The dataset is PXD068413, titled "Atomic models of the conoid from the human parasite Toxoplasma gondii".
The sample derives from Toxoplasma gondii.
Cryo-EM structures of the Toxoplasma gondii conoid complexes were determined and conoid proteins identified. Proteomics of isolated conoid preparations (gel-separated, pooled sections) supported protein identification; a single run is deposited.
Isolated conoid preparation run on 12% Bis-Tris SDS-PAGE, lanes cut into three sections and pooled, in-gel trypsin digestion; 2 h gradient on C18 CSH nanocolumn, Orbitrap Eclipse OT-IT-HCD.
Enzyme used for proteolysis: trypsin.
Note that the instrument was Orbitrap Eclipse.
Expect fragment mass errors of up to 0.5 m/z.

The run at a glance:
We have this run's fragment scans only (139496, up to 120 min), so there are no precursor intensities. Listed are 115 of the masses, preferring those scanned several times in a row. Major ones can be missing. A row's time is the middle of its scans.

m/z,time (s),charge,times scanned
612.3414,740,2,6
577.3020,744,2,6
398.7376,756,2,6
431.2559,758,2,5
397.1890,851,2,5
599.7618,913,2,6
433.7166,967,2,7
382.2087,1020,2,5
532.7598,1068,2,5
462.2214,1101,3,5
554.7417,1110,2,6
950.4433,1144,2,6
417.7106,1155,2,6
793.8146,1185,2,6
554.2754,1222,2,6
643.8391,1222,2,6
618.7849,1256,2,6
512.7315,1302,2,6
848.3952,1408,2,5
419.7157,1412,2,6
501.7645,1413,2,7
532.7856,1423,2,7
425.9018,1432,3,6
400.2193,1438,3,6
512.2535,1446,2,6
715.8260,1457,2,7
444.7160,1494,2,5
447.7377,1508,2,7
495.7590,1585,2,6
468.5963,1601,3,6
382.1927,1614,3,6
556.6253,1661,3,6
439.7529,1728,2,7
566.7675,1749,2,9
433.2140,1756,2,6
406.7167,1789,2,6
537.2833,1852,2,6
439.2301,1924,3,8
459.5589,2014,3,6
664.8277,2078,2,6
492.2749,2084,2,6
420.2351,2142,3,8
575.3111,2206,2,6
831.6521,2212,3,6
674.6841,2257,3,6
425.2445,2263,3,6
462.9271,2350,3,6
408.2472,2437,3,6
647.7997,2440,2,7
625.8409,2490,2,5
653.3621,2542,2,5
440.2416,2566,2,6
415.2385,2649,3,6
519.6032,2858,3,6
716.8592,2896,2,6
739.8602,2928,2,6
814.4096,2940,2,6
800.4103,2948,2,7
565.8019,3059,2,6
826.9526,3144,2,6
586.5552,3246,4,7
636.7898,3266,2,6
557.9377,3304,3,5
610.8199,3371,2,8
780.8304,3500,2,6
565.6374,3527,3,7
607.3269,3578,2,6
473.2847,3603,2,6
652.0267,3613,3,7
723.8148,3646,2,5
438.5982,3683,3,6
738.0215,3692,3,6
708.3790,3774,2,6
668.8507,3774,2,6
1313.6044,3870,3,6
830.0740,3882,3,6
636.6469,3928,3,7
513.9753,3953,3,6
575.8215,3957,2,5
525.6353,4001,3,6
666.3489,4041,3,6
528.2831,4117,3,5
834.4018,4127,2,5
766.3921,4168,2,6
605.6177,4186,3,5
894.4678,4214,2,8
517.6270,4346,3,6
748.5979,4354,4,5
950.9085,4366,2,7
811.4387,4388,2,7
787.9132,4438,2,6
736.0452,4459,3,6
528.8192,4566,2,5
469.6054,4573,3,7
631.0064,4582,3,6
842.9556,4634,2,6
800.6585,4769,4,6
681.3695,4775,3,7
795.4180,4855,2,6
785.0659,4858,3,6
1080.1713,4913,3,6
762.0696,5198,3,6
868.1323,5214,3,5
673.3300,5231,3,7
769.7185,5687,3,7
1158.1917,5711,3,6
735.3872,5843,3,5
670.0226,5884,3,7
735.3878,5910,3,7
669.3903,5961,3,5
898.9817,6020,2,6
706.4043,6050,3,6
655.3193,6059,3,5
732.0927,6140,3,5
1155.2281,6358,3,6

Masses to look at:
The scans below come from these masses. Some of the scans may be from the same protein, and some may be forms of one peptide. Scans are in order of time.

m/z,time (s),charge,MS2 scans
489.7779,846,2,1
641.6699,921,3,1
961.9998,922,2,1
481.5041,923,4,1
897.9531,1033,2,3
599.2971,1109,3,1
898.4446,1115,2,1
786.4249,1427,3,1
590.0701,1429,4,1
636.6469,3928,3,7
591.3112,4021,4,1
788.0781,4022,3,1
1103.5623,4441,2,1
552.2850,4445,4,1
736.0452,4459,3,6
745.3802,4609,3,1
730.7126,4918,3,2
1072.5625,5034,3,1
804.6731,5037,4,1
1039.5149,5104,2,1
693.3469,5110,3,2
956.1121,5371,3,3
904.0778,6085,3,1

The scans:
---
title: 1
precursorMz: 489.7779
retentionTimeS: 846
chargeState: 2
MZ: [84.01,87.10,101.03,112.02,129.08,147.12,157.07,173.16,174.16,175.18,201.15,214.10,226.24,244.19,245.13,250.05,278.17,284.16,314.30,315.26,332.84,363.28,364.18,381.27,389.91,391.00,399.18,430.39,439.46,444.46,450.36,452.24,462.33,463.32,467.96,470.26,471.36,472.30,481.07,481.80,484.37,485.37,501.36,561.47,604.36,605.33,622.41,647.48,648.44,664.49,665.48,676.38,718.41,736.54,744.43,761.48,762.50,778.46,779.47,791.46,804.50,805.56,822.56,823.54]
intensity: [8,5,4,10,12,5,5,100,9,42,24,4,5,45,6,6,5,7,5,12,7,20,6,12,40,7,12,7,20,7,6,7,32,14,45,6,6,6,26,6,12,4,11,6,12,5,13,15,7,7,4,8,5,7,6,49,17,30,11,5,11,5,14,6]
Explained peaks: 175.18 [y1]; 430.39 [y3]; 501.36 [y4]; 664.49 [y5]; 332.84 [y5^2]; 778.46 [y6]; 389.91 [y6^2]; 439.46 [y7^2]; 201.15 [b2]; 315.26 [b3]; 804.50 [b7]; 314.30 [y2-17]; 484.37 [y4-17]; 647.48 [y5-17]; 761.48 [y6-17]; 173.16 [a2]; 481.07 [precursor-18^2]; 485.37 [y4-17 M+1]; 762.50 [y6-17 M+1]; 779.47 [y6 M+1]; 805.56 [b7 M+1]
Candidate peptides:
1. TVNYAVRR, 98%
Protein: Uncharacterized protein (TGRH88_050710, A0A7J6JX58)

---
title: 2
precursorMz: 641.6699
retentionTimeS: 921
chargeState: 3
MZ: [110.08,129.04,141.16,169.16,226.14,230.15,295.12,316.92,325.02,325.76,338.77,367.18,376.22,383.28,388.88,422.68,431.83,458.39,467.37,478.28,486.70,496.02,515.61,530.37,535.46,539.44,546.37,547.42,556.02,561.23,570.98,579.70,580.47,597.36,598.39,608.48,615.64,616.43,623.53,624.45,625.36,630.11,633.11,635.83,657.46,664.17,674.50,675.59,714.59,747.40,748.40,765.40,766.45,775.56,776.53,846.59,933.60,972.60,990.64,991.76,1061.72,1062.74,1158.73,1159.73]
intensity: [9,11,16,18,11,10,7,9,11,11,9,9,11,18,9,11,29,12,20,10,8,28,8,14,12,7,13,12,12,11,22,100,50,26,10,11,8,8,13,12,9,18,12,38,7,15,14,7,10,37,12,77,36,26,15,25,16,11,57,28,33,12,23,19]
Explained peaks: 376.22 [y3]; 546.37 [y5]; 674.50 [y6]; 775.56 [y7]; 846.59 [y8]; 933.60 [y9]; 990.64 [y10]; 1061.72 [y11]; 1158.73 [y12]; 579.70 [y12^2]; 615.64 [y13^2]; 664.17 [y14^2]; 714.59 [y15^2]; 597.36 [b6]; 765.40 [b8]; 383.28 [b8^2]; 431.83 [b9^2]; 539.44 [b12^2]; 657.46 [y6-17]; 478.28 [b5-18]; 747.40 [b8-18]; 530.37 [b12-18^2]; 616.43 [b14-18^2]; 230.15 [a3]; 458.39 [y4-17 or b10-18^2]; 467.37 [b10^2 or y9^2]; 496.02 [y10^2 or b11^2]; 972.60 [y10-18 or b11-18]; 635.83 [precursor-18^3]; 110.08 [imm H]; 598.39 [b6 M+1]; 675.59 [y6 M+1]; 748.40 [b8-18 M+1]; 766.45 [b8 M+1]; 776.53 [y7 M+1]; 991.76 [y10 M+1]; 1062.74 [y11 M+1]; 1159.73 [y12 M+1]
Candidate peptides:
1. EAGHTTPAPAGSATQAVTKK, 99%
Protein: Uncharacterized protein (TGRH88_050710, A0A7J6JX58)

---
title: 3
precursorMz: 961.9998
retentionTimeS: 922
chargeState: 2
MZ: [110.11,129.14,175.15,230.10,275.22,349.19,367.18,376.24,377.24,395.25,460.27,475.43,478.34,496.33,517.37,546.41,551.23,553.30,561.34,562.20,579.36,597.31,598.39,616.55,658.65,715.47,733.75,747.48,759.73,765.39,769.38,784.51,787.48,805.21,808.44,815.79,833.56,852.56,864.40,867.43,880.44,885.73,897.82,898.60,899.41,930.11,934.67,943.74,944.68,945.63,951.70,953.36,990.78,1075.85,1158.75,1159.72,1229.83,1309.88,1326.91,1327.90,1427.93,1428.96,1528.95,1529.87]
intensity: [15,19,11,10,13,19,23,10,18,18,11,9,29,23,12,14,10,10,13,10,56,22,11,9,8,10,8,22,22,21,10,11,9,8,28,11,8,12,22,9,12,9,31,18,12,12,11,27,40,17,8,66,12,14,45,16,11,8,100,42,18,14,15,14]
Same neutral mass as scan 2, in a different charge state and at about the same time. Shared peaks include that scan's b6, b8, y3, y5, y10 and y12.
Explained peaks: 275.22 [y2]; 376.24 [y3]; 475.43 [y4]; 546.41 [y5]; 990.78 [y10]; 1158.75 [y12]; 1229.83 [y13]; 1326.91 [y14]; 1427.93 [y15]; 1528.95 [y16]; 833.56 [y17^2]; 897.82 [y19^2]; 395.25 [b4]; 496.33 [b5]; 597.31 [b6]; 765.39 [b8]; 129.14 [y1-18]; 1309.88 [y14-17]; 377.24 [b4-18]; 478.34 [b5-18]; 579.36 [b6-18]; 747.48 [b8-18]; 367.18 [a4]; 953.36 [precursor-18^2]; 110.11 [imm H]; 598.39 [b6 M+1]; 1159.72 [y12 M+1]; 1327.90 [y14 M+1]; 1428.96 [y15 M+1]
Candidate peptides:
1. EAGHTTPAPAGSATQAVTKK, 99%
Protein: Uncharacterized protein (TGRH88_050710, A0A7J6JX58)

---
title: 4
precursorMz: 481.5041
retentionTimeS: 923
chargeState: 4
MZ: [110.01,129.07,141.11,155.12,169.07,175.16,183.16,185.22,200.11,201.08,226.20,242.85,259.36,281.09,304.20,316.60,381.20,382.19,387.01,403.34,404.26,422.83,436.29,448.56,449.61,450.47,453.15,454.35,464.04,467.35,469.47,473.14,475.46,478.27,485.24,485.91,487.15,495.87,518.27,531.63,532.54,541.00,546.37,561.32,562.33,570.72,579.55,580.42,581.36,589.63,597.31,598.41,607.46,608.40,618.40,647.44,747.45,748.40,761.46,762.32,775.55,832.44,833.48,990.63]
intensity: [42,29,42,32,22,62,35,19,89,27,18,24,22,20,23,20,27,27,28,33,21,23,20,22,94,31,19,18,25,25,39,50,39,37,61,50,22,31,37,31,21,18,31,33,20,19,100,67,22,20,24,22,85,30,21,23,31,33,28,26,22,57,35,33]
The same neutral mass as scan 2, at another charge and at about the same time. The peaks in common include scan 2's b6, y5, y7 and y10.
Explained peaks: 475.46 [y4]; 546.37 [y5]; 775.55 [y7]; 990.63 [y10]; 531.63 [y11^2]; 387.01 [y12^3]; 597.31 [b6]; 478.27 [b5-18]; 467.35 [b10^2 or y9^2]; 495.87 [y10^2 or b11^2]; 110.01 [imm H]
Candidate peptides:
1. EAGHTTPAPAGSATQAVTKK, 99%
Protein: Uncharacterized protein (TGRH88_050710, A0A7J6JX58)

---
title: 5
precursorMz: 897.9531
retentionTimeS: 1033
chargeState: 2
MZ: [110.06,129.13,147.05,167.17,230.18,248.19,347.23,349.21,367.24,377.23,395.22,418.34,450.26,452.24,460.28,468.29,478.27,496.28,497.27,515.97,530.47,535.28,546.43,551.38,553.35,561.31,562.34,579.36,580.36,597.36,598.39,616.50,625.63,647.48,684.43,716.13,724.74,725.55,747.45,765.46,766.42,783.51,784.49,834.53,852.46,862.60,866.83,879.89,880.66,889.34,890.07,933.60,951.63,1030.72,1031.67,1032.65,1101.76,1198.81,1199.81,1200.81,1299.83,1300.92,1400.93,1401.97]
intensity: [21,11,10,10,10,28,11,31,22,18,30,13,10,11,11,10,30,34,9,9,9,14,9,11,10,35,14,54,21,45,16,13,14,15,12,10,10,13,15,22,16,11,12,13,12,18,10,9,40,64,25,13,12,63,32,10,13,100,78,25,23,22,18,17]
Against scan 3, this peptide measures about 128.09 Da lighter. Shared peaks include scan 3's b4, b5, b6 and b8. Moved by the same mass: that scan's y3 to 248.19 (y2 here), y4 to 347.23 (y3 here), y5 to 418.34 (y4 here), y10 to 862.60 (y9 here), y12 to 1030.72 (y11 here).
Explained peaks: 248.19 [y2]; 347.23 [y3]; 418.34 [y4]; 546.43 [y5]; 647.48 [y6]; 862.60 [y9]; 1030.72 [y11]; 515.97 [y11^2]; 1101.76 [y12]; 551.38 [y12^2]; 1198.81 [y13]; 1299.83 [y14]; 1400.93 [y15]; 395.22 [b4]; 496.28 [b5]; 597.36 [b6]; 765.46 [b8]; 625.63 [b14^2]; 129.13 [y1-18]; 377.23 [b4-18]; 478.27 [b5-18]; 579.36 [b6-18]; 747.45 [b8-18]; 367.24 [a4]; 468.29 [a5]; 834.53 [a9]; 230.18 [a3 or y2-18]; 933.60 [y10 or b10]; 889.34 [precursor-18^2]; 110.06 [imm H]; 497.27 [b5 M+1]; 580.36 [b6-18 M+1]; 598.39 [b6 M+1]; 1031.67 [y11 M+1]; 1199.81 [y13 M+1]; 1300.92 [y14 M+1]; 1401.97 [y15 M+1]
Candidate peptides:
1. EAGHTTPAPAGSATQAVTK, 99%
Protein: Uncharacterized protein (TGRH88_050710, A0A7J6JX58)

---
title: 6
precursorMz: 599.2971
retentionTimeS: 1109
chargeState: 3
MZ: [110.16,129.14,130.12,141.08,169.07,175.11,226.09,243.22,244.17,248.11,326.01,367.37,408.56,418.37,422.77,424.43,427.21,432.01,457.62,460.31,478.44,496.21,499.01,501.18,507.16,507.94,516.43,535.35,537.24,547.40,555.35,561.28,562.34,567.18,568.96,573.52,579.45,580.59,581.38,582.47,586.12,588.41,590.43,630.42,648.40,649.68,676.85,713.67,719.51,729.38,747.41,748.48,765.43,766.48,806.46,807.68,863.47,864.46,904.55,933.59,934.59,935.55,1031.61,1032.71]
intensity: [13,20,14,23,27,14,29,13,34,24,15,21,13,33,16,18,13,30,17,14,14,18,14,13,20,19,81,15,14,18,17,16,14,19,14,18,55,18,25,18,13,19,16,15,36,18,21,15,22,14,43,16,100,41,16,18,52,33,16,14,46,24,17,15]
Relative to scan 5, this peptide measures about 0.98 Da heavier. Shared peaks include that scan's b8, y2, y4 and y11^2.
Explained peaks: 248.11 [y2]; 418.37 [y4]; 547.40 [y5]; 648.40 [y6]; 719.51 [y7]; 806.46 [y8]; 863.47 [y9]; 934.59 [y10]; 1031.61 [y11]; 516.43 [y11^2]; 765.43 [b8]; 432.01 [b9^2]; 933.59 [b10]; 129.14 [y1-18]; 630.42 [y6-18]; 747.41 [b8-18]; 496.21 [b5 or b11^2]; 110.16 [imm H]; 748.48 [b8-18 M+1]; 766.48 [b8 M+1]; 864.46 [y9 M+1]; 935.55 [y10 M+1]
Candidate peptides:
1. EAGHTTPAPAGSATQ[Deamidated]AVTK, 98%
Protein: Uncharacterized protein (TGRH88_050710, A0A7J6JX58)

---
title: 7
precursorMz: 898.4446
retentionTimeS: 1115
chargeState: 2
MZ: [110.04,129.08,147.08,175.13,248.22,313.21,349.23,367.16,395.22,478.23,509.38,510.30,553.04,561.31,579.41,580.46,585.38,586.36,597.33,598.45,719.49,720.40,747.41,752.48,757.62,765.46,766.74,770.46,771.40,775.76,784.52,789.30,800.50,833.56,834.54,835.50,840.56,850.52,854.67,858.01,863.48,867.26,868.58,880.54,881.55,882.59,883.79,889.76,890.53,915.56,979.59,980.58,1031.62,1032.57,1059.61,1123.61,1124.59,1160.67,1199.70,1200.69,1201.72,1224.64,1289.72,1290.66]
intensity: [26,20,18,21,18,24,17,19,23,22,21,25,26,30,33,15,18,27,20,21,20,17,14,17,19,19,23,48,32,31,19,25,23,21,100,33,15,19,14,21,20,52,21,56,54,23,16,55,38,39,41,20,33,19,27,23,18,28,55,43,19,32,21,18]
The same neutral mass as scan 6, at another charge and at about the same time. Recurring here: scan 6's b8, y2, y7, y9 and y11.
Explained peaks: 147.08 [y1]; 248.22 [y2]; 719.49 [y7]; 863.48 [y9]; 1031.62 [y11]; 1199.70 [y13]; 395.22 [b4]; 597.33 [b6]; 765.46 [b8]; 129.08 [y1-18]; 478.23 [b5-18]; 747.41 [b8-18]; 1059.61 [b12-18]; 367.16 [a4]; 789.30 [y8-17 or y17-18^2]; 889.76 [precursor-18^2]; 110.04 [imm H]; 1032.57 [y11 M+1]; 1200.69 [y13 M+1]
Candidate peptides:
1. EAGHTTPAPAGSATQ[Deamidated]AVTK, 80%
Protein: Uncharacterized protein (TGRH88_050710, A0A7J6JX58), if the peptide is right

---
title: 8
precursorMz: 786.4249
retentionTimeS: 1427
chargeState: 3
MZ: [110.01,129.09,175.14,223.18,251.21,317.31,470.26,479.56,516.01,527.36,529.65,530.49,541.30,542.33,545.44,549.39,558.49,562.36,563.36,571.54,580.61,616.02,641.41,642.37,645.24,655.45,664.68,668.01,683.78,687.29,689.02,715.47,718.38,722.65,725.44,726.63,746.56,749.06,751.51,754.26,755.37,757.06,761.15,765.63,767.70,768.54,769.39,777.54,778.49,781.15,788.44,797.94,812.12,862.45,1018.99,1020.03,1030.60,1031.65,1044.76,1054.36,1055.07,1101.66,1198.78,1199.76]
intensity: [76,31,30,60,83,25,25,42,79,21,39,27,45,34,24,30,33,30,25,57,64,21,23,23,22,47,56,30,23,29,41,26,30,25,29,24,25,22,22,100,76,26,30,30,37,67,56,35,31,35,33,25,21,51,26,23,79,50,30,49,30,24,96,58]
Relative to scan 5, the neutral mass is about 562.36 Da heavier. The peaks in common include that scan's y9, y11, y11^2, y12 and y13.
Explained peaks: 718.38 [y7]; 862.45 [y9]; 1030.60 [y11]; 516.01 [y11^2]; 1101.66 [y12]; 1198.78 [y13]; 797.94 [y17^2]; 1018.99 [y21^2]; 1054.36 [y22^2]; 251.21 [b2]; 479.56 [b9^2]; 580.61 [b11^2]; 664.68 [b13^2]; 129.09 [y1-18]; 545.44 [b5-18]; 746.56 [b7-17]; 223.18 [a2]; 110.01 [imm H]; 1031.65 [y11 M+1]; 1199.76 [y13 M+1]
Candidate peptides:
1. HLALKEAGHTTPAPAGSATQAVTK, 99%
Protein: Uncharacterized protein (TGRH88_050710, A0A7J6JX58)

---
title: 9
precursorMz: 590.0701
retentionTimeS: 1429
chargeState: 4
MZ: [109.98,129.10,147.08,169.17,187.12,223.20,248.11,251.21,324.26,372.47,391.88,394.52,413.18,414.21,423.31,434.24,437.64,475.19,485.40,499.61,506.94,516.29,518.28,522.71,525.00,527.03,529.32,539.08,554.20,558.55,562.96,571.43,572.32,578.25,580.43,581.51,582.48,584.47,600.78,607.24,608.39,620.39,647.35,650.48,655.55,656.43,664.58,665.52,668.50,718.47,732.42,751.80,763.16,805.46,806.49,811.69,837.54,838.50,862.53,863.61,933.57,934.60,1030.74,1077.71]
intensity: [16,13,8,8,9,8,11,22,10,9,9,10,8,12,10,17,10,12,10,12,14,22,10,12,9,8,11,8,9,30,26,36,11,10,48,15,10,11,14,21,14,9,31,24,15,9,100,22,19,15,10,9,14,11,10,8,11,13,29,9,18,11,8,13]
Same neutral mass as scan 8, at another charge and at about the same time. Shared peaks include scan 8's b2, b11^2, b13^2, y7, y9 and y11.
Explained peaks: 147.08 [y1]; 248.11 [y2]; 647.35 [y6]; 324.26 [y6^2]; 718.47 [y7]; 805.46 [y8]; 862.53 [y9]; 933.57 [y10]; 1030.74 [y11]; 650.48 [y14^2]; 251.21 [b2]; 580.43 [b11^2]; 664.58 [b13^2]; 529.32 [y5-17]; 655.55 [b13-18^2]; 223.20 [a2]; 571.43 [b18^3 or b11-18^2]; 863.61 [y9 M+1]; 934.60 [y10 M+1]
Candidate peptides:
1. HLALKEAGHTTPAPAGSATQAVTK, 99%
Protein: Uncharacterized protein (TGRH88_050710, A0A7J6JX58)

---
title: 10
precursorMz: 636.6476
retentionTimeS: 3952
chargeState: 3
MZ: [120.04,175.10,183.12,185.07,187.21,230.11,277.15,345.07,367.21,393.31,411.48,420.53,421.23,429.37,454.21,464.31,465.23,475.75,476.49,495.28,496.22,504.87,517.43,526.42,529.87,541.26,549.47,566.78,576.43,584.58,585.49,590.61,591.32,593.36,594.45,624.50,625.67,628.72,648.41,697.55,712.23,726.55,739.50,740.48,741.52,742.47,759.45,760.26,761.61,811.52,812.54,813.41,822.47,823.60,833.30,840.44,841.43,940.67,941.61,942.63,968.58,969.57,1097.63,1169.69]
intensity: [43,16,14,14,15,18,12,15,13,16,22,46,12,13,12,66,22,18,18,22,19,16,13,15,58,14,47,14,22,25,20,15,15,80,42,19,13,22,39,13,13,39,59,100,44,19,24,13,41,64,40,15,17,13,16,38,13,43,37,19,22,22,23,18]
Explained peaks: 175.10 [y1]; 393.31 [y3]; 464.31 [y4]; 593.36 [y5]; 740.48 [y6]; 811.52 [y7]; 940.67 [y8]; 1169.69 [y10]; 367.21 [b3]; 495.28 [b4]; 624.50 [b5]; 739.50 [b6]; 840.44 [b7]; 968.58 [b8]; 1097.63 [b9]; 549.47 [b9^2]; 822.47 [b7-18]; 120.04 [imm F]; 465.23 [y4 M+1]; 594.45 [y5 M+1]; 741.52 [y6 M+1]; 812.54 [y7 M+1]; 841.43 [b7 M+1]
Candidate peptides:
1. RPLQEDTQEAFEAAFR, 99%
Protein: Uncharacterized protein (TGRH88_050710, A0A7J6JX58)

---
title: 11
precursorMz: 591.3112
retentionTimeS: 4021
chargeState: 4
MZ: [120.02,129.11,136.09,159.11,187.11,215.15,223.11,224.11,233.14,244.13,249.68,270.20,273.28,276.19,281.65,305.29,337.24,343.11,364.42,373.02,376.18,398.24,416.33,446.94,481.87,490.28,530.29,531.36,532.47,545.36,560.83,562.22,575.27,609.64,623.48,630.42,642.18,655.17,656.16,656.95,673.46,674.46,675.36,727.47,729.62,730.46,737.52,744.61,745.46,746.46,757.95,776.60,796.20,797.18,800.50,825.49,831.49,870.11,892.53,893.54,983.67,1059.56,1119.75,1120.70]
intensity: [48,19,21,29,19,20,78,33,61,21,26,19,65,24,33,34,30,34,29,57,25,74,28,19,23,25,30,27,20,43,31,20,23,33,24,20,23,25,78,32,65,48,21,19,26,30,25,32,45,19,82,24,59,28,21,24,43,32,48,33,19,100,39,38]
Explained peaks: 416.33 [y3]; 531.36 [y4]; 630.42 [y5]; 745.46 [y6]; 892.53 [y7]; 446.94 [y7^2]; 1119.75 [y9]; 796.20 [y13^2]; 270.20 [b2]; 545.36 [b4]; 273.28 [b4^2]; 673.46 [b5]; 337.24 [b5^2]; 729.62 [y12-18^2]; 800.50 [b13-18^2]; 129.11 [y1-18 or a1]; 398.24 [b3 or y3-18]; 120.02 [imm F]; 746.46 [y6 M+1]; 893.54 [y7 M+1]
Candidate peptides:
1. RIQM[Oxidation]QVDQEVNLFDVDLRK, 99%
Protein: Uncharacterized protein (TGRH88_050710, A0A7J6JX58)

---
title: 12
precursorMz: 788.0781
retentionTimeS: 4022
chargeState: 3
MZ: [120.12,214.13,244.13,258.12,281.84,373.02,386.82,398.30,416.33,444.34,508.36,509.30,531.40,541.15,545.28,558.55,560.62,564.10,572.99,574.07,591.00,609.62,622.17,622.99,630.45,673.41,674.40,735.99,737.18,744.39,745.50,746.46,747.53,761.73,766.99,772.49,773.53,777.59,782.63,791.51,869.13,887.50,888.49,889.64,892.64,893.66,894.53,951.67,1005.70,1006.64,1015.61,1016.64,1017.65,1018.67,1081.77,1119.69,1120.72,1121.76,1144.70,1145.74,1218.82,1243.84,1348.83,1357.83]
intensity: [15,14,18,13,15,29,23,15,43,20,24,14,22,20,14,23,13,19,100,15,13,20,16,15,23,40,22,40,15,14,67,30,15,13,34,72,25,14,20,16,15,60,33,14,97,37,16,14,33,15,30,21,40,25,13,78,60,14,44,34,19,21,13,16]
The same neutral mass as scan 11, at another charge and at about the same time. The peaks in common include that scan's b4, b5, y3, y4, y5, y6, y7 and y9.
Explained peaks: 416.33 [y3]; 531.40 [y4]; 630.45 [y5]; 745.50 [y6]; 892.64 [y7]; 1005.70 [y8]; 1119.69 [y9]; 560.62 [y9^2]; 1218.82 [y10]; 398.30 [b3]; 545.28 [b4]; 673.41 [b5]; 772.49 [b6]; 386.82 [b6^2]; 887.50 [b7]; 1015.61 [b8]; 508.36 [b8^2]; 1144.70 [b9]; 572.99 [b9^2]; 1357.83 [b11]; 735.99 [b12^2]; 564.10 [y14^3 or b9-18^2]; 120.12 [imm F]; 746.46 [y6 M+1]; 773.53 [b6 M+1]; 888.49 [b7 M+1]; 893.66 [y7 M+1]; 1006.64 [y8 M+1]; 1016.64 [b8 M+1]; 1120.72 [y9 M+1]; 1145.74 [b9 M+1]
Candidate peptides:
1. RIQM[Oxidation]QVDQEVNLFDVDLRK, 99%
Protein: Uncharacterized protein (TGRH88_050710, A0A7J6JX58)

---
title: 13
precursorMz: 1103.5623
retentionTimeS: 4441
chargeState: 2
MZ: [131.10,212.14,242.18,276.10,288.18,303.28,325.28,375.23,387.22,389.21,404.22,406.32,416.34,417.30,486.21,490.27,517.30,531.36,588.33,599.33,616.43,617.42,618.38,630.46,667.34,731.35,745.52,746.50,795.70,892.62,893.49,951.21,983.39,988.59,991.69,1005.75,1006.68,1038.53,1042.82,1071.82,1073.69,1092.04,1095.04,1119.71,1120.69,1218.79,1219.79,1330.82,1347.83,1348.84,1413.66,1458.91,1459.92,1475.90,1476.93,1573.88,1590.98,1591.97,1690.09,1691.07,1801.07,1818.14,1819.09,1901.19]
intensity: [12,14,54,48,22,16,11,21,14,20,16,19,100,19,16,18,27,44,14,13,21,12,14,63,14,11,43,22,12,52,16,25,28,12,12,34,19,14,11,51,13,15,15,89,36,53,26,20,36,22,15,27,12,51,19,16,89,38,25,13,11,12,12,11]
Compared with scan 12, this peptide measures about 156.10 Da lighter. The peaks in common include scan 12's y3, y4, y5, y6, y7, y8, y9 and y10. Moved by the same mass: that scan's b3 to 242.18 (b2 here), b4 to 389.21 (b3 here), b5 to 517.30 (b4 here), b6 to 616.43 (b5 here), b7 to 731.35 (b6 here).
Explained peaks: 303.28 [y2]; 416.34 [y3]; 531.36 [y4]; 630.46 [y5]; 745.52 [y6]; 892.62 [y7]; 1005.75 [y8]; 1119.71 [y9]; 1218.79 [y10]; 1347.83 [y11]; 1475.90 [y12]; 1590.98 [y13]; 1690.09 [y14]; 1818.14 [y15]; 983.39 [y16^2]; 242.18 [b2]; 389.21 [b3]; 517.30 [b4]; 616.43 [b5]; 731.35 [b6]; 988.59 [b8]; 1330.82 [y11-17]; 1458.91 [y12-17]; 1573.88 [y13-17]; 1801.07 [y15-17]; 599.33 [b5-17]; 588.33 [a5]; 417.30 [y3 M+1]; 746.50 [y6 M+1]; 893.49 [y7 M+1]; 1006.68 [y8 M+1]; 1120.69 [y9 M+1]; 1219.79 [y10 M+1]; 1348.84 [y11 M+1]; 1459.92 [y12-17 M+1]; 1476.93 [y12 M+1]; 1591.97 [y13 M+1]; 1691.07 [y14 M+1]; 1819.09 [y15 M+1]
Candidate peptides:
1. IQM[Oxidation]QVDQEVNLFDVDLRK, 99%
Protein: Uncharacterized protein (TGRH88_050710, A0A7J6JX58)

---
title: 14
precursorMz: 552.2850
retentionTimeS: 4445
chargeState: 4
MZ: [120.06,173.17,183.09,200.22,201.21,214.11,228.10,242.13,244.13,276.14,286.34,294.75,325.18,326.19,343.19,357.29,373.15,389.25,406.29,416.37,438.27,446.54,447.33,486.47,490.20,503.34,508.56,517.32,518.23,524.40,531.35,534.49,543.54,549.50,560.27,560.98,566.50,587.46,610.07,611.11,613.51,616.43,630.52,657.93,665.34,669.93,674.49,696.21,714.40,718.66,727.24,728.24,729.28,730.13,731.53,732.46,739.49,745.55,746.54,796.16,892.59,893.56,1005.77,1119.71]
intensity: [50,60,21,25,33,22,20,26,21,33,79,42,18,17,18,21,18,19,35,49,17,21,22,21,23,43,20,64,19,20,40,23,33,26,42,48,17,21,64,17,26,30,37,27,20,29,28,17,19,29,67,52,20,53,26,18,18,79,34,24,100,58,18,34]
The same neutral mass as scan 13, at another charge and at about the same time. Recurring here: that scan's b5, y3, y4, y5, y6, y7, y8 and y9.
Explained peaks: 416.37 [y3]; 531.35 [y4]; 630.52 [y5]; 745.55 [y6]; 892.59 [y7]; 1005.77 [y8]; 503.34 [y8^2]; 1119.71 [y9]; 560.27 [y9^2]; 610.07 [y10^2]; 674.49 [y11^2]; 796.16 [y13^2]; 242.13 [b2]; 389.25 [b3]; 517.32 [b4]; 616.43 [b5]; 657.93 [b11^2]; 714.40 [b6-17]; 731.53 [b12^2 or b6]; 120.06 [imm F]; 518.23 [b4 M+1]; 746.54 [y6 M+1]; 893.56 [y7 M+1]
Candidate peptides:
1. IQM[Oxidation]QVDQEVNLFDVDLRK, 99%
Protein: Uncharacterized protein (TGRH88_050710, A0A7J6JX58)

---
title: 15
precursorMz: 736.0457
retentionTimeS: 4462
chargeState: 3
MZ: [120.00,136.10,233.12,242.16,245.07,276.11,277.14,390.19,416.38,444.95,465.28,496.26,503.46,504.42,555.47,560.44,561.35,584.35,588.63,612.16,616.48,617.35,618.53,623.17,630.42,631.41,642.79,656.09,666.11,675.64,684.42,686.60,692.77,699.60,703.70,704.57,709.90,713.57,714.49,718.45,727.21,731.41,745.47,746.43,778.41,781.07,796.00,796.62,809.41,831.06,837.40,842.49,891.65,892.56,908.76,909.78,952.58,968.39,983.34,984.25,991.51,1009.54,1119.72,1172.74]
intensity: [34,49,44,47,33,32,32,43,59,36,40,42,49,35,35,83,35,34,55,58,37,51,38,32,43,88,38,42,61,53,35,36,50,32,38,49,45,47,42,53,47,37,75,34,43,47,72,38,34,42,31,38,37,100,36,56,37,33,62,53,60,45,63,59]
The same neutral mass as scan 14, in a different charge state and at about the same time. Shared peaks include scan 14's b2, y3, y5, y6, y7, y9, y9^2 and y13^2.
Explained peaks: 416.38 [y3]; 630.42 [y5]; 745.47 [y6]; 892.56 [y7]; 1119.72 [y9]; 560.44 [y9^2]; 796.00 [y13^2]; 909.78 [y15^2]; 983.34 [y16^2]; 242.16 [b2]; 952.58 [b16^2]; 731.41 [b6 or b12^2]; 120.00 [imm F]; 746.43 [y6 M+1]
Candidate peptides:
1. IQM[Oxidation]QVDQEVNLFDVDLRK, 99%
Protein: Uncharacterized protein (TGRH88_050710, A0A7J6JX58)

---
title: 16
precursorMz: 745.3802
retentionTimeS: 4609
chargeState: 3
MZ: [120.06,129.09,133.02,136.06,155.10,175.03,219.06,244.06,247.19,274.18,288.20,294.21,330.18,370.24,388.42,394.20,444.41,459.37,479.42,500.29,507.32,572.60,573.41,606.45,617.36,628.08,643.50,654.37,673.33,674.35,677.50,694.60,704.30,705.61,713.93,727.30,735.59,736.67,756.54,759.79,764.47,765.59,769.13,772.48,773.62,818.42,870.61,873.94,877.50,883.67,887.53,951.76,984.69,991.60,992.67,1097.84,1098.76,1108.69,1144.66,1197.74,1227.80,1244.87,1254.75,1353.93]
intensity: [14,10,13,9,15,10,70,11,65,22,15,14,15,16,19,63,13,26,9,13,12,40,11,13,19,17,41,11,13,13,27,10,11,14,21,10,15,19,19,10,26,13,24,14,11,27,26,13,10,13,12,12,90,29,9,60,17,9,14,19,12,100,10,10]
Relative to scan 12, this peptide measures about 128.09 Da lighter. Shared peaks include scan 12's b5, b6, b7, b9 and b9^2. Moved by the same mass, divided by the ion's charge: scan 12's b8^2 to 444.41 (b7^2 here), y3 to 288.20 (y2 here), y6 to 617.36 (y5 here), y7 to 764.47 (y6 here), y8 to 877.50 (y7 here).
Explained peaks: 175.03 [y1]; 288.20 [y2]; 617.36 [y5]; 764.47 [y6]; 877.50 [y7]; 991.60 [y8]; 673.33 [b5]; 772.48 [b6]; 887.53 [b7]; 444.41 [b7^2]; 1144.66 [b9]; 572.60 [b9^2]; 129.09 [a1]; 370.24 [a3]; 120.06 [imm F]; 765.59 [y6 M+1]; 992.67 [y8 M+1]
Candidate peptides:
1. RIQM[Oxidation]QVDQEVNLFDVDLR, 99%
Protein: Uncharacterized protein (TGRH88_050710, A0A7J6JX58)

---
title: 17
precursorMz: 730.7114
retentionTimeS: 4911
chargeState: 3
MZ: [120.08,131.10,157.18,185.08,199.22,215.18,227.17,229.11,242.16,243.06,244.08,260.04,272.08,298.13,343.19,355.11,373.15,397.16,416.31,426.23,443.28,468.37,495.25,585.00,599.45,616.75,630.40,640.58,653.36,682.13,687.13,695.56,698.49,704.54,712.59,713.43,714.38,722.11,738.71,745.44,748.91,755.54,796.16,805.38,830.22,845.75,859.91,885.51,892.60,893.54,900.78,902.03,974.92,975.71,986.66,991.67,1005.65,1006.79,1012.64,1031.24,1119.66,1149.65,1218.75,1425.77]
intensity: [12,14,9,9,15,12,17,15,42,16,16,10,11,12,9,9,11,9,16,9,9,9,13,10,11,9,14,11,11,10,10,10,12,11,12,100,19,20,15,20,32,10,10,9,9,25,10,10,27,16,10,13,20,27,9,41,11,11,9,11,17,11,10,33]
Relative to scan 13, this peptide measures about 16.00 Da lighter. Recurring here: that scan's b2, y3, y5, y6, y7, y8, y9 and y10. Shifted by that mass, divided by the ion's charge: that scan's b3 to 373.15, y16^2 to 974.92.
Explained peaks: 416.31 [y3]; 630.40 [y5]; 745.44 [y6]; 892.60 [y7]; 1005.65 [y8]; 1119.66 [y9]; 1218.75 [y10]; 738.71 [y12^2]; 796.16 [y13^2]; 845.75 [y14^2]; 974.92 [y16^2]; 242.16 [b2]; 373.15 [b3]; 355.11 [b3-18]; 120.08 [imm F]; 893.54 [y7 M+1]
Candidate peptides:
1. IQMQVDQEVNLFDVDLRK, 99%
Protein: Uncharacterized protein (TGRH88_050710, A0A7J6JX58)

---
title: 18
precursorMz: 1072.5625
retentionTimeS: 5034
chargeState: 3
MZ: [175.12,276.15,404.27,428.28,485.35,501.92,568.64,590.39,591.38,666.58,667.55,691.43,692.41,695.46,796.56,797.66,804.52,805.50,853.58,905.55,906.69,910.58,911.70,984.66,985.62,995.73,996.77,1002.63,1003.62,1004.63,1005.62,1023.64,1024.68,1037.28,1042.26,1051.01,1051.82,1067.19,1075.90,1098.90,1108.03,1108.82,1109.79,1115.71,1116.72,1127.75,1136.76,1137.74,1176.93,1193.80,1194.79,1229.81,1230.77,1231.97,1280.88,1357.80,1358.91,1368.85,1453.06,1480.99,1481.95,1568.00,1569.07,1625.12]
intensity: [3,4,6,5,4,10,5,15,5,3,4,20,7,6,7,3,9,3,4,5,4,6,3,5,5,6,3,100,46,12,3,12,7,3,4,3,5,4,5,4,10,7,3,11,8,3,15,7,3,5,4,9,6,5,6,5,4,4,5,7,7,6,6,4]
Explained peaks: 175.12 [y1]; 276.15 [y2]; 404.27 [y3]; 590.39 [y5]; 691.43 [y6]; 804.52 [y7]; 905.55 [y8]; 1002.63 [y9]; 501.92 [y9^2]; 1115.71 [y10]; 1229.81 [y11]; 1357.80 [y12]; 428.28 [b4]; 485.35 [b5]; 695.46 [b7]; 796.56 [b8]; 853.58 [b9]; 910.58 [b10]; 1023.64 [b11]; 1136.76 [b12]; 1193.80 [b13]; 1280.88 [b14]; 1480.99 [b16]; 1568.00 [b17]; 1625.12 [b18]; 1108.03 [b23^2]; 984.66 [y9-18]; 1042.26 [b22-18^2]; 667.55 [a7]; 995.73 [a11]; 591.38 [y5 M+1]; 692.41 [y6 M+1]; 797.66 [b8 M+1]; 805.50 [y7 M+1]; 906.69 [y8 M+1]; 911.70 [b10 M+1]; 1003.62 [y9 M+1]; 1024.68 [b11 M+1]; 1116.72 [y10 M+1]; 1137.74 [b12 M+1]; 1194.79 [b13 M+1]; 1230.77 [y11 M+1]; 1358.91 [y12 M+1]; 1481.95 [b16 M+1]; 1569.07 [b17 M+1]
Candidate peptides:
1. TRGLGPLTGGILGSSLSGSM[Oxidation]QNLPTLTGEQTR, 99%
Protein: Uncharacterized protein (TGRH88_050710, A0A7J6JX58)

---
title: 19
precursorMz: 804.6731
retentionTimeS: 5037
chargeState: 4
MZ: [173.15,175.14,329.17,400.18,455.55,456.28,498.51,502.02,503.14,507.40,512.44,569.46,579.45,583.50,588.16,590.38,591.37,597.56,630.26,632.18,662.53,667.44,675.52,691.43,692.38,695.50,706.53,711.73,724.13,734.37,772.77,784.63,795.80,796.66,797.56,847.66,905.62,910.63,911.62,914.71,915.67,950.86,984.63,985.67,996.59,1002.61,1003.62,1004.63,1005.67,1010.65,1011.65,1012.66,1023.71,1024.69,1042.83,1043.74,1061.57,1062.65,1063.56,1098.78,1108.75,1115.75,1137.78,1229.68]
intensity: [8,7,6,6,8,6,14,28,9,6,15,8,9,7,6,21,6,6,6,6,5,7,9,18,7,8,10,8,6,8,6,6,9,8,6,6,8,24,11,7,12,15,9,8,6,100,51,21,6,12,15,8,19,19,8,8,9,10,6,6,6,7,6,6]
Same neutral mass as scan 18, at another charge and at about the same time. Recurring here: scan 18's y1, y5, y6, y8, y9, y9^2, y10 and y11.
Explained peaks: 175.14 [y1]; 590.38 [y5]; 691.43 [y6]; 905.62 [y8]; 1002.61 [y9]; 502.02 [y9^2]; 1115.75 [y10]; 1229.68 [y11]; 695.50 [b7]; 910.63 [b10]; 1023.71 [b11]; 512.44 [b11^2]; 597.56 [b13^2]; 784.63 [b17^2]; 984.63 [y9-18]; 1108.75 [a12]; 591.37 [y5 M+1]; 692.38 [y6 M+1]; 911.62 [b10 M+1]; 1003.62 [y9 M+1]
Candidate peptides:
1. TRGLGPLTGGILGSSLSGSM[Oxidation]QNLPTLTGEQTR, 90%
Protein: Uncharacterized protein (TGRH88_050710, A0A7J6JX58)

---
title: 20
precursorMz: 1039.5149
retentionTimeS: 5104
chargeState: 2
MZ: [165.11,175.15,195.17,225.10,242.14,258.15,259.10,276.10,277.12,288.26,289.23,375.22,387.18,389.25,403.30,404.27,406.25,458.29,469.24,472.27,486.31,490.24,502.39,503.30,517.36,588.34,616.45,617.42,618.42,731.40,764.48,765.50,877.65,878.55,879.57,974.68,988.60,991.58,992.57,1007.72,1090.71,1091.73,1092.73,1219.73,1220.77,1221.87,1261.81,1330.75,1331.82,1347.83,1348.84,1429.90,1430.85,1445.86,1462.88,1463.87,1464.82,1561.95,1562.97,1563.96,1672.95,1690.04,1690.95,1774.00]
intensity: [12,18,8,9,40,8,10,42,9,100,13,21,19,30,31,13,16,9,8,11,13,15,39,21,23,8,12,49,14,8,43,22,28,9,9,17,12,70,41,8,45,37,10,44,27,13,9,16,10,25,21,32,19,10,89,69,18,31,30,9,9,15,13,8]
Against scan 13, the neutral mass is about 128.09 Da lighter. The peaks in common include scan 13's b2, b3, b4, b5, b6 and b8. Shifted by that mass: scan 13's y2 to 175.15 (y1 here), y3 to 288.26 (y2 here), y4 to 403.30 (y3 here), y5 to 502.39 (y4 here), y6 to 617.42 (y5 here).
Explained peaks: 175.15 [y1]; 288.26 [y2]; 403.30 [y3]; 502.39 [y4]; 617.42 [y5]; 764.48 [y6]; 877.65 [y7]; 991.58 [y8]; 1090.71 [y9]; 1219.73 [y10]; 1347.83 [y11]; 1462.88 [y12]; 1561.95 [y13]; 1690.04 [y14]; 242.14 [b2]; 389.25 [b3]; 517.36 [b4]; 616.45 [b5]; 731.40 [b6]; 988.60 [b8]; 1330.75 [y11-17]; 1445.86 [y12-17]; 1672.95 [y14-17]; 225.10 [b2-17]; 588.34 [a5]; 618.42 [y5 M+1]; 765.50 [y6 M+1]; 878.55 [y7 M+1]; 992.57 [y8 M+1]; 1091.73 [y9 M+1]; 1220.77 [y10 M+1]; 1331.82 [y11-17 M+1]; 1348.84 [y11 M+1]; 1463.87 [y12 M+1]; 1562.97 [y13 M+1]; 1690.95 [y14 M+1]
Candidate peptides:
1. IQM[Oxidation]QVDQEVNLFDVDLR, 99%
Protein: Uncharacterized protein (TGRH88_050710, A0A7J6JX58)

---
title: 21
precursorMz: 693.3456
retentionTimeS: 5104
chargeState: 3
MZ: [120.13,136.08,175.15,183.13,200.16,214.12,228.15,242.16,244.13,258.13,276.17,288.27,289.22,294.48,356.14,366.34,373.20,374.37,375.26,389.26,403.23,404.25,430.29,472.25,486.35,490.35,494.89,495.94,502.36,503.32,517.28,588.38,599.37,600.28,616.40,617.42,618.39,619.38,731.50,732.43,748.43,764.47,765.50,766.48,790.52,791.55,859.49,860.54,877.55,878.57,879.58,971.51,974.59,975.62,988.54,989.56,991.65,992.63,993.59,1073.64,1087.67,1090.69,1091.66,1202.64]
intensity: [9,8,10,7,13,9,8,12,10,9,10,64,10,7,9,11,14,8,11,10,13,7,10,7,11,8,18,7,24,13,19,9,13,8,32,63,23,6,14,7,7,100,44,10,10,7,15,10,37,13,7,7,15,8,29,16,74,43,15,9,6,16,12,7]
Same neutral mass as scan 20, at another charge and at about the same time. Shared peaks include that scan's y2, y3, y4, y5, y6, y7, y8 and y9.
Explained peaks: 175.15 [y1]; 288.27 [y2]; 403.23 [y3]; 502.36 [y4]; 617.42 [y5]; 764.47 [y6]; 877.55 [y7]; 991.65 [y8]; 1090.69 [y9]; 242.16 [b2]; 389.26 [b3]; 517.28 [b4]; 616.40 [b5]; 859.49 [b7]; 988.54 [b8]; 494.89 [b8^2]; 1087.67 [b9]; 1073.64 [y9-17]; 1202.64 [y10-17]; 971.51 [b8-17]; 588.38 [a5]; 599.37 [b5-17 or y5-18]; 731.50 [b6 or b12^2]; 120.13 [imm F]; 618.39 [y5 M+1]; 765.50 [y6 M+1]; 878.57 [y7 M+1]; 989.56 [b8 M+1]; 992.63 [y8 M+1]; 1091.66 [y9 M+1]
Candidate peptides:
1. IQM[Oxidation]QVDQEVNLFDVDLR, 99%
Protein: Uncharacterized protein (TGRH88_050710, A0A7J6JX58)

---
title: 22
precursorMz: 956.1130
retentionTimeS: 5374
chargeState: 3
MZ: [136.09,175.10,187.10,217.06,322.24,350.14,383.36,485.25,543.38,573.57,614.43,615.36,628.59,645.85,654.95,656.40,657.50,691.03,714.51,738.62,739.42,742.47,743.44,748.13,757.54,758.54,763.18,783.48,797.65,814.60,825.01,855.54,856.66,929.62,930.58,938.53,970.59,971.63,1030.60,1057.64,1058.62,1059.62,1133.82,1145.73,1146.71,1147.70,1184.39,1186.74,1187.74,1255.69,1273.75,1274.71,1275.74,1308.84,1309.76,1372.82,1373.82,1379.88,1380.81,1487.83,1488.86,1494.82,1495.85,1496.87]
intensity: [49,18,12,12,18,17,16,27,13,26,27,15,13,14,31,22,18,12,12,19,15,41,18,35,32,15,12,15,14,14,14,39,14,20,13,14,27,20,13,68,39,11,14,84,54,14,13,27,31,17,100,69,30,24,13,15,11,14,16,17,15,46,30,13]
Explained peaks: 175.10 [y1]; 322.24 [y2]; 485.25 [y3]; 614.43 [y4]; 742.47 [y5]; 855.54 [y6]; 970.59 [y7]; 1057.64 [y8]; 1186.74 [y9]; 1273.75 [y10]; 1372.82 [y11]; 1487.83 [y12]; 383.36 [b3]; 543.38 [b4]; 656.40 [b5]; 757.54 [b6]; 814.60 [b7]; 929.62 [b8]; 1030.60 [b9]; 1145.73 [b10]; 573.57 [b10^2]; 1308.84 [b11]; 654.95 [b11^2]; 1379.88 [b12]; 1494.82 [b13]; 748.13 [b13^2]; 1255.69 [y10-18]; 797.65 [b14^2 or b7-17]; 136.09 [imm Y]; 615.36 [y4 M+1]; 743.44 [y5 M+1]; 758.54 [b6 M+1]; 856.66 [y6 M+1]; 930.58 [b8 M+1]; 971.63 [y7 M+1]; 1058.62 [y8 M+1]; 1146.71 [b10 M+1]; 1274.71 [y10 M+1]; 1309.76 [b11 M+1]; 1373.82 [y11 M+1]; 1488.86 [y12 M+1]; 1495.85 [b13 M+1]
Candidate peptides:
1. RLLC[Carbamidomethyl]LTGDTDYADVSESDLQEYFR, 99%
Protein: Uncharacterized protein (TGRH88_050710, A0A7J6JX58)

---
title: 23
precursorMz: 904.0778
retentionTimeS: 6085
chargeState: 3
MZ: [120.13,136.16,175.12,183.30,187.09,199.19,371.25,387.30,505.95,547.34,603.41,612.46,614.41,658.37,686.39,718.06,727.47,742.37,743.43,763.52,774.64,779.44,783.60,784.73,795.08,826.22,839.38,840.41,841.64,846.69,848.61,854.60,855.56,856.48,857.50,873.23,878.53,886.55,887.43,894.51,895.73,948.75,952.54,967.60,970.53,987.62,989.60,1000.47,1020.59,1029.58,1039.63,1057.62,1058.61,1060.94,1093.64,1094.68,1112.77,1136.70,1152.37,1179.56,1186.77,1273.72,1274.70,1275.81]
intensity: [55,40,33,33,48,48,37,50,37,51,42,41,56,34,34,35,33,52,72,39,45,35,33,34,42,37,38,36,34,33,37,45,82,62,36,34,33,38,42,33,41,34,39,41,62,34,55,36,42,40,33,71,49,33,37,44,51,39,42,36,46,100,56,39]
Compared with scan 22, this peptide measures about 156.11 Da lighter. Shared peaks include that scan's y1, y4, y5, y6, y7, y8, y9 and y10. Moved by the same mass: that scan's b4 to 387.30 (b3 here), b7 to 658.37 (b6 here), b10 to 989.60 (b9 here).
Explained peaks: 175.12 [y1]; 614.41 [y4]; 742.37 [y5]; 855.56 [y6]; 970.53 [y7]; 1057.62 [y8]; 1186.77 [y9]; 1273.72 [y10]; 387.30 [b3]; 658.37 [b6]; 989.60 [b9]; 612.46 [b11^2]; 199.19 [a2]; 120.13 [imm F]; 136.16 [imm Y]; 1058.61 [y8 M+1]; 1274.70 [y10 M+1]
Candidate peptides:
1. LLC[Carbamidomethyl]LTGDTDYADVSESDLQEYFR, 99%
Protein: Uncharacterized protein (TGRH88_050710, A0A7J6JX58)

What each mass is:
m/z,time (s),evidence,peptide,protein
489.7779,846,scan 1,TVNYAVRR,Uncharacterized protein (A0A7J6JX58)
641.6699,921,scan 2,EAGHTTPAPAGSATQAVTKK,Uncharacterized protein (A0A7J6JX58)
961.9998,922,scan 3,EAGHTTPAPAGSATQAVTKK,Uncharacterized protein (A0A7J6JX58)
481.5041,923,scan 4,EAGHTTPAPAGSATQAVTKK,Uncharacterized protein (A0A7J6JX58)
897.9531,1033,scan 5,EAGHTTPAPAGSATQAVTK,Uncharacterized protein (A0A7J6JX58)
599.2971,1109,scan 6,EAGHTTPAPAGSATQ[Deamidated]AVTK,Uncharacterized protein (A0A7J6JX58)
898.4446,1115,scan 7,EAGHTTPAPAGSATQ[Deamidated]AVTK (uncertain),"Uncharacterized protein (A0A7J6JX58), if the peptide is right"
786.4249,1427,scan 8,HLALKEAGHTTPAPAGSATQAVTK,Uncharacterized protein (A0A7J6JX58)
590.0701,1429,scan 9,HLALKEAGHTTPAPAGSATQAVTK,Uncharacterized protein (A0A7J6JX58)
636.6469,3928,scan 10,RPLQEDTQEAFEAAFR,Uncharacterized protein (A0A7J6JX58)
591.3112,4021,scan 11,RIQM[Oxidation]QVDQEVNLFDVDLRK,Uncharacterized protein (A0A7J6JX58)
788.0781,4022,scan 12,RIQM[Oxidation]QVDQEVNLFDVDLRK,Uncharacterized protein (A0A7J6JX58)
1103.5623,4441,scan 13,IQM[Oxidation]QVDQEVNLFDVDLRK,Uncharacterized protein (A0A7J6JX58)
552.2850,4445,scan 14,IQM[Oxidation]QVDQEVNLFDVDLRK,Uncharacterized protein (A0A7J6JX58)
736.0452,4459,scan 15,IQM[Oxidation]QVDQEVNLFDVDLRK,Uncharacterized protein (A0A7J6JX58)
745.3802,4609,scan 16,RIQM[Oxidation]QVDQEVNLFDVDLR,Uncharacterized protein (A0A7J6JX58)
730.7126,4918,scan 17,IQMQVDQEVNLFDVDLRK,Uncharacterized protein (A0A7J6JX58)
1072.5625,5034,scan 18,TRGLGPLTGGILGSSLSGSM[Oxidation]QNLPTLTGEQTR,Uncharacterized protein (A0A7J6JX58)
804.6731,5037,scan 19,TRGLGPLTGGILGSSLSGSM[Oxidation]QNLPTLTGEQTR,Uncharacterized protein (A0A7J6JX58)
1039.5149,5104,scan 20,IQM[Oxidation]QVDQEVNLFDVDLR,Uncharacterized protein (A0A7J6JX58)
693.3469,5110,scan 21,IQM[Oxidation]QVDQEVNLFDVDLR,Uncharacterized protein (A0A7J6JX58)
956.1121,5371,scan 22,RLLC[Carbamidomethyl]LTGDTDYADVSESDLQEYFR,Uncharacterized protein (A0A7J6JX58)
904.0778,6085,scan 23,LLC[Carbamidomethyl]LTGDTDYADVSESDLQEYFR,Uncharacterized protein (A0A7J6JX58)

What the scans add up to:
- Scans 1, 2, 3, 4, 5, 6, 8, 9, 10, 11, 12, 13, 14, 15, 16, 17, 18, 19, 20, 21, 22 and 23: 12 peptides of Uncharacterized protein (TGRH88_050710, A0A7J6JX58). These scans cover residues 3473-3491, 3505-3536, 3540-3564, 3584-3599 and 3629-3660 of its 4497 residues. Scan 7 may belong here too.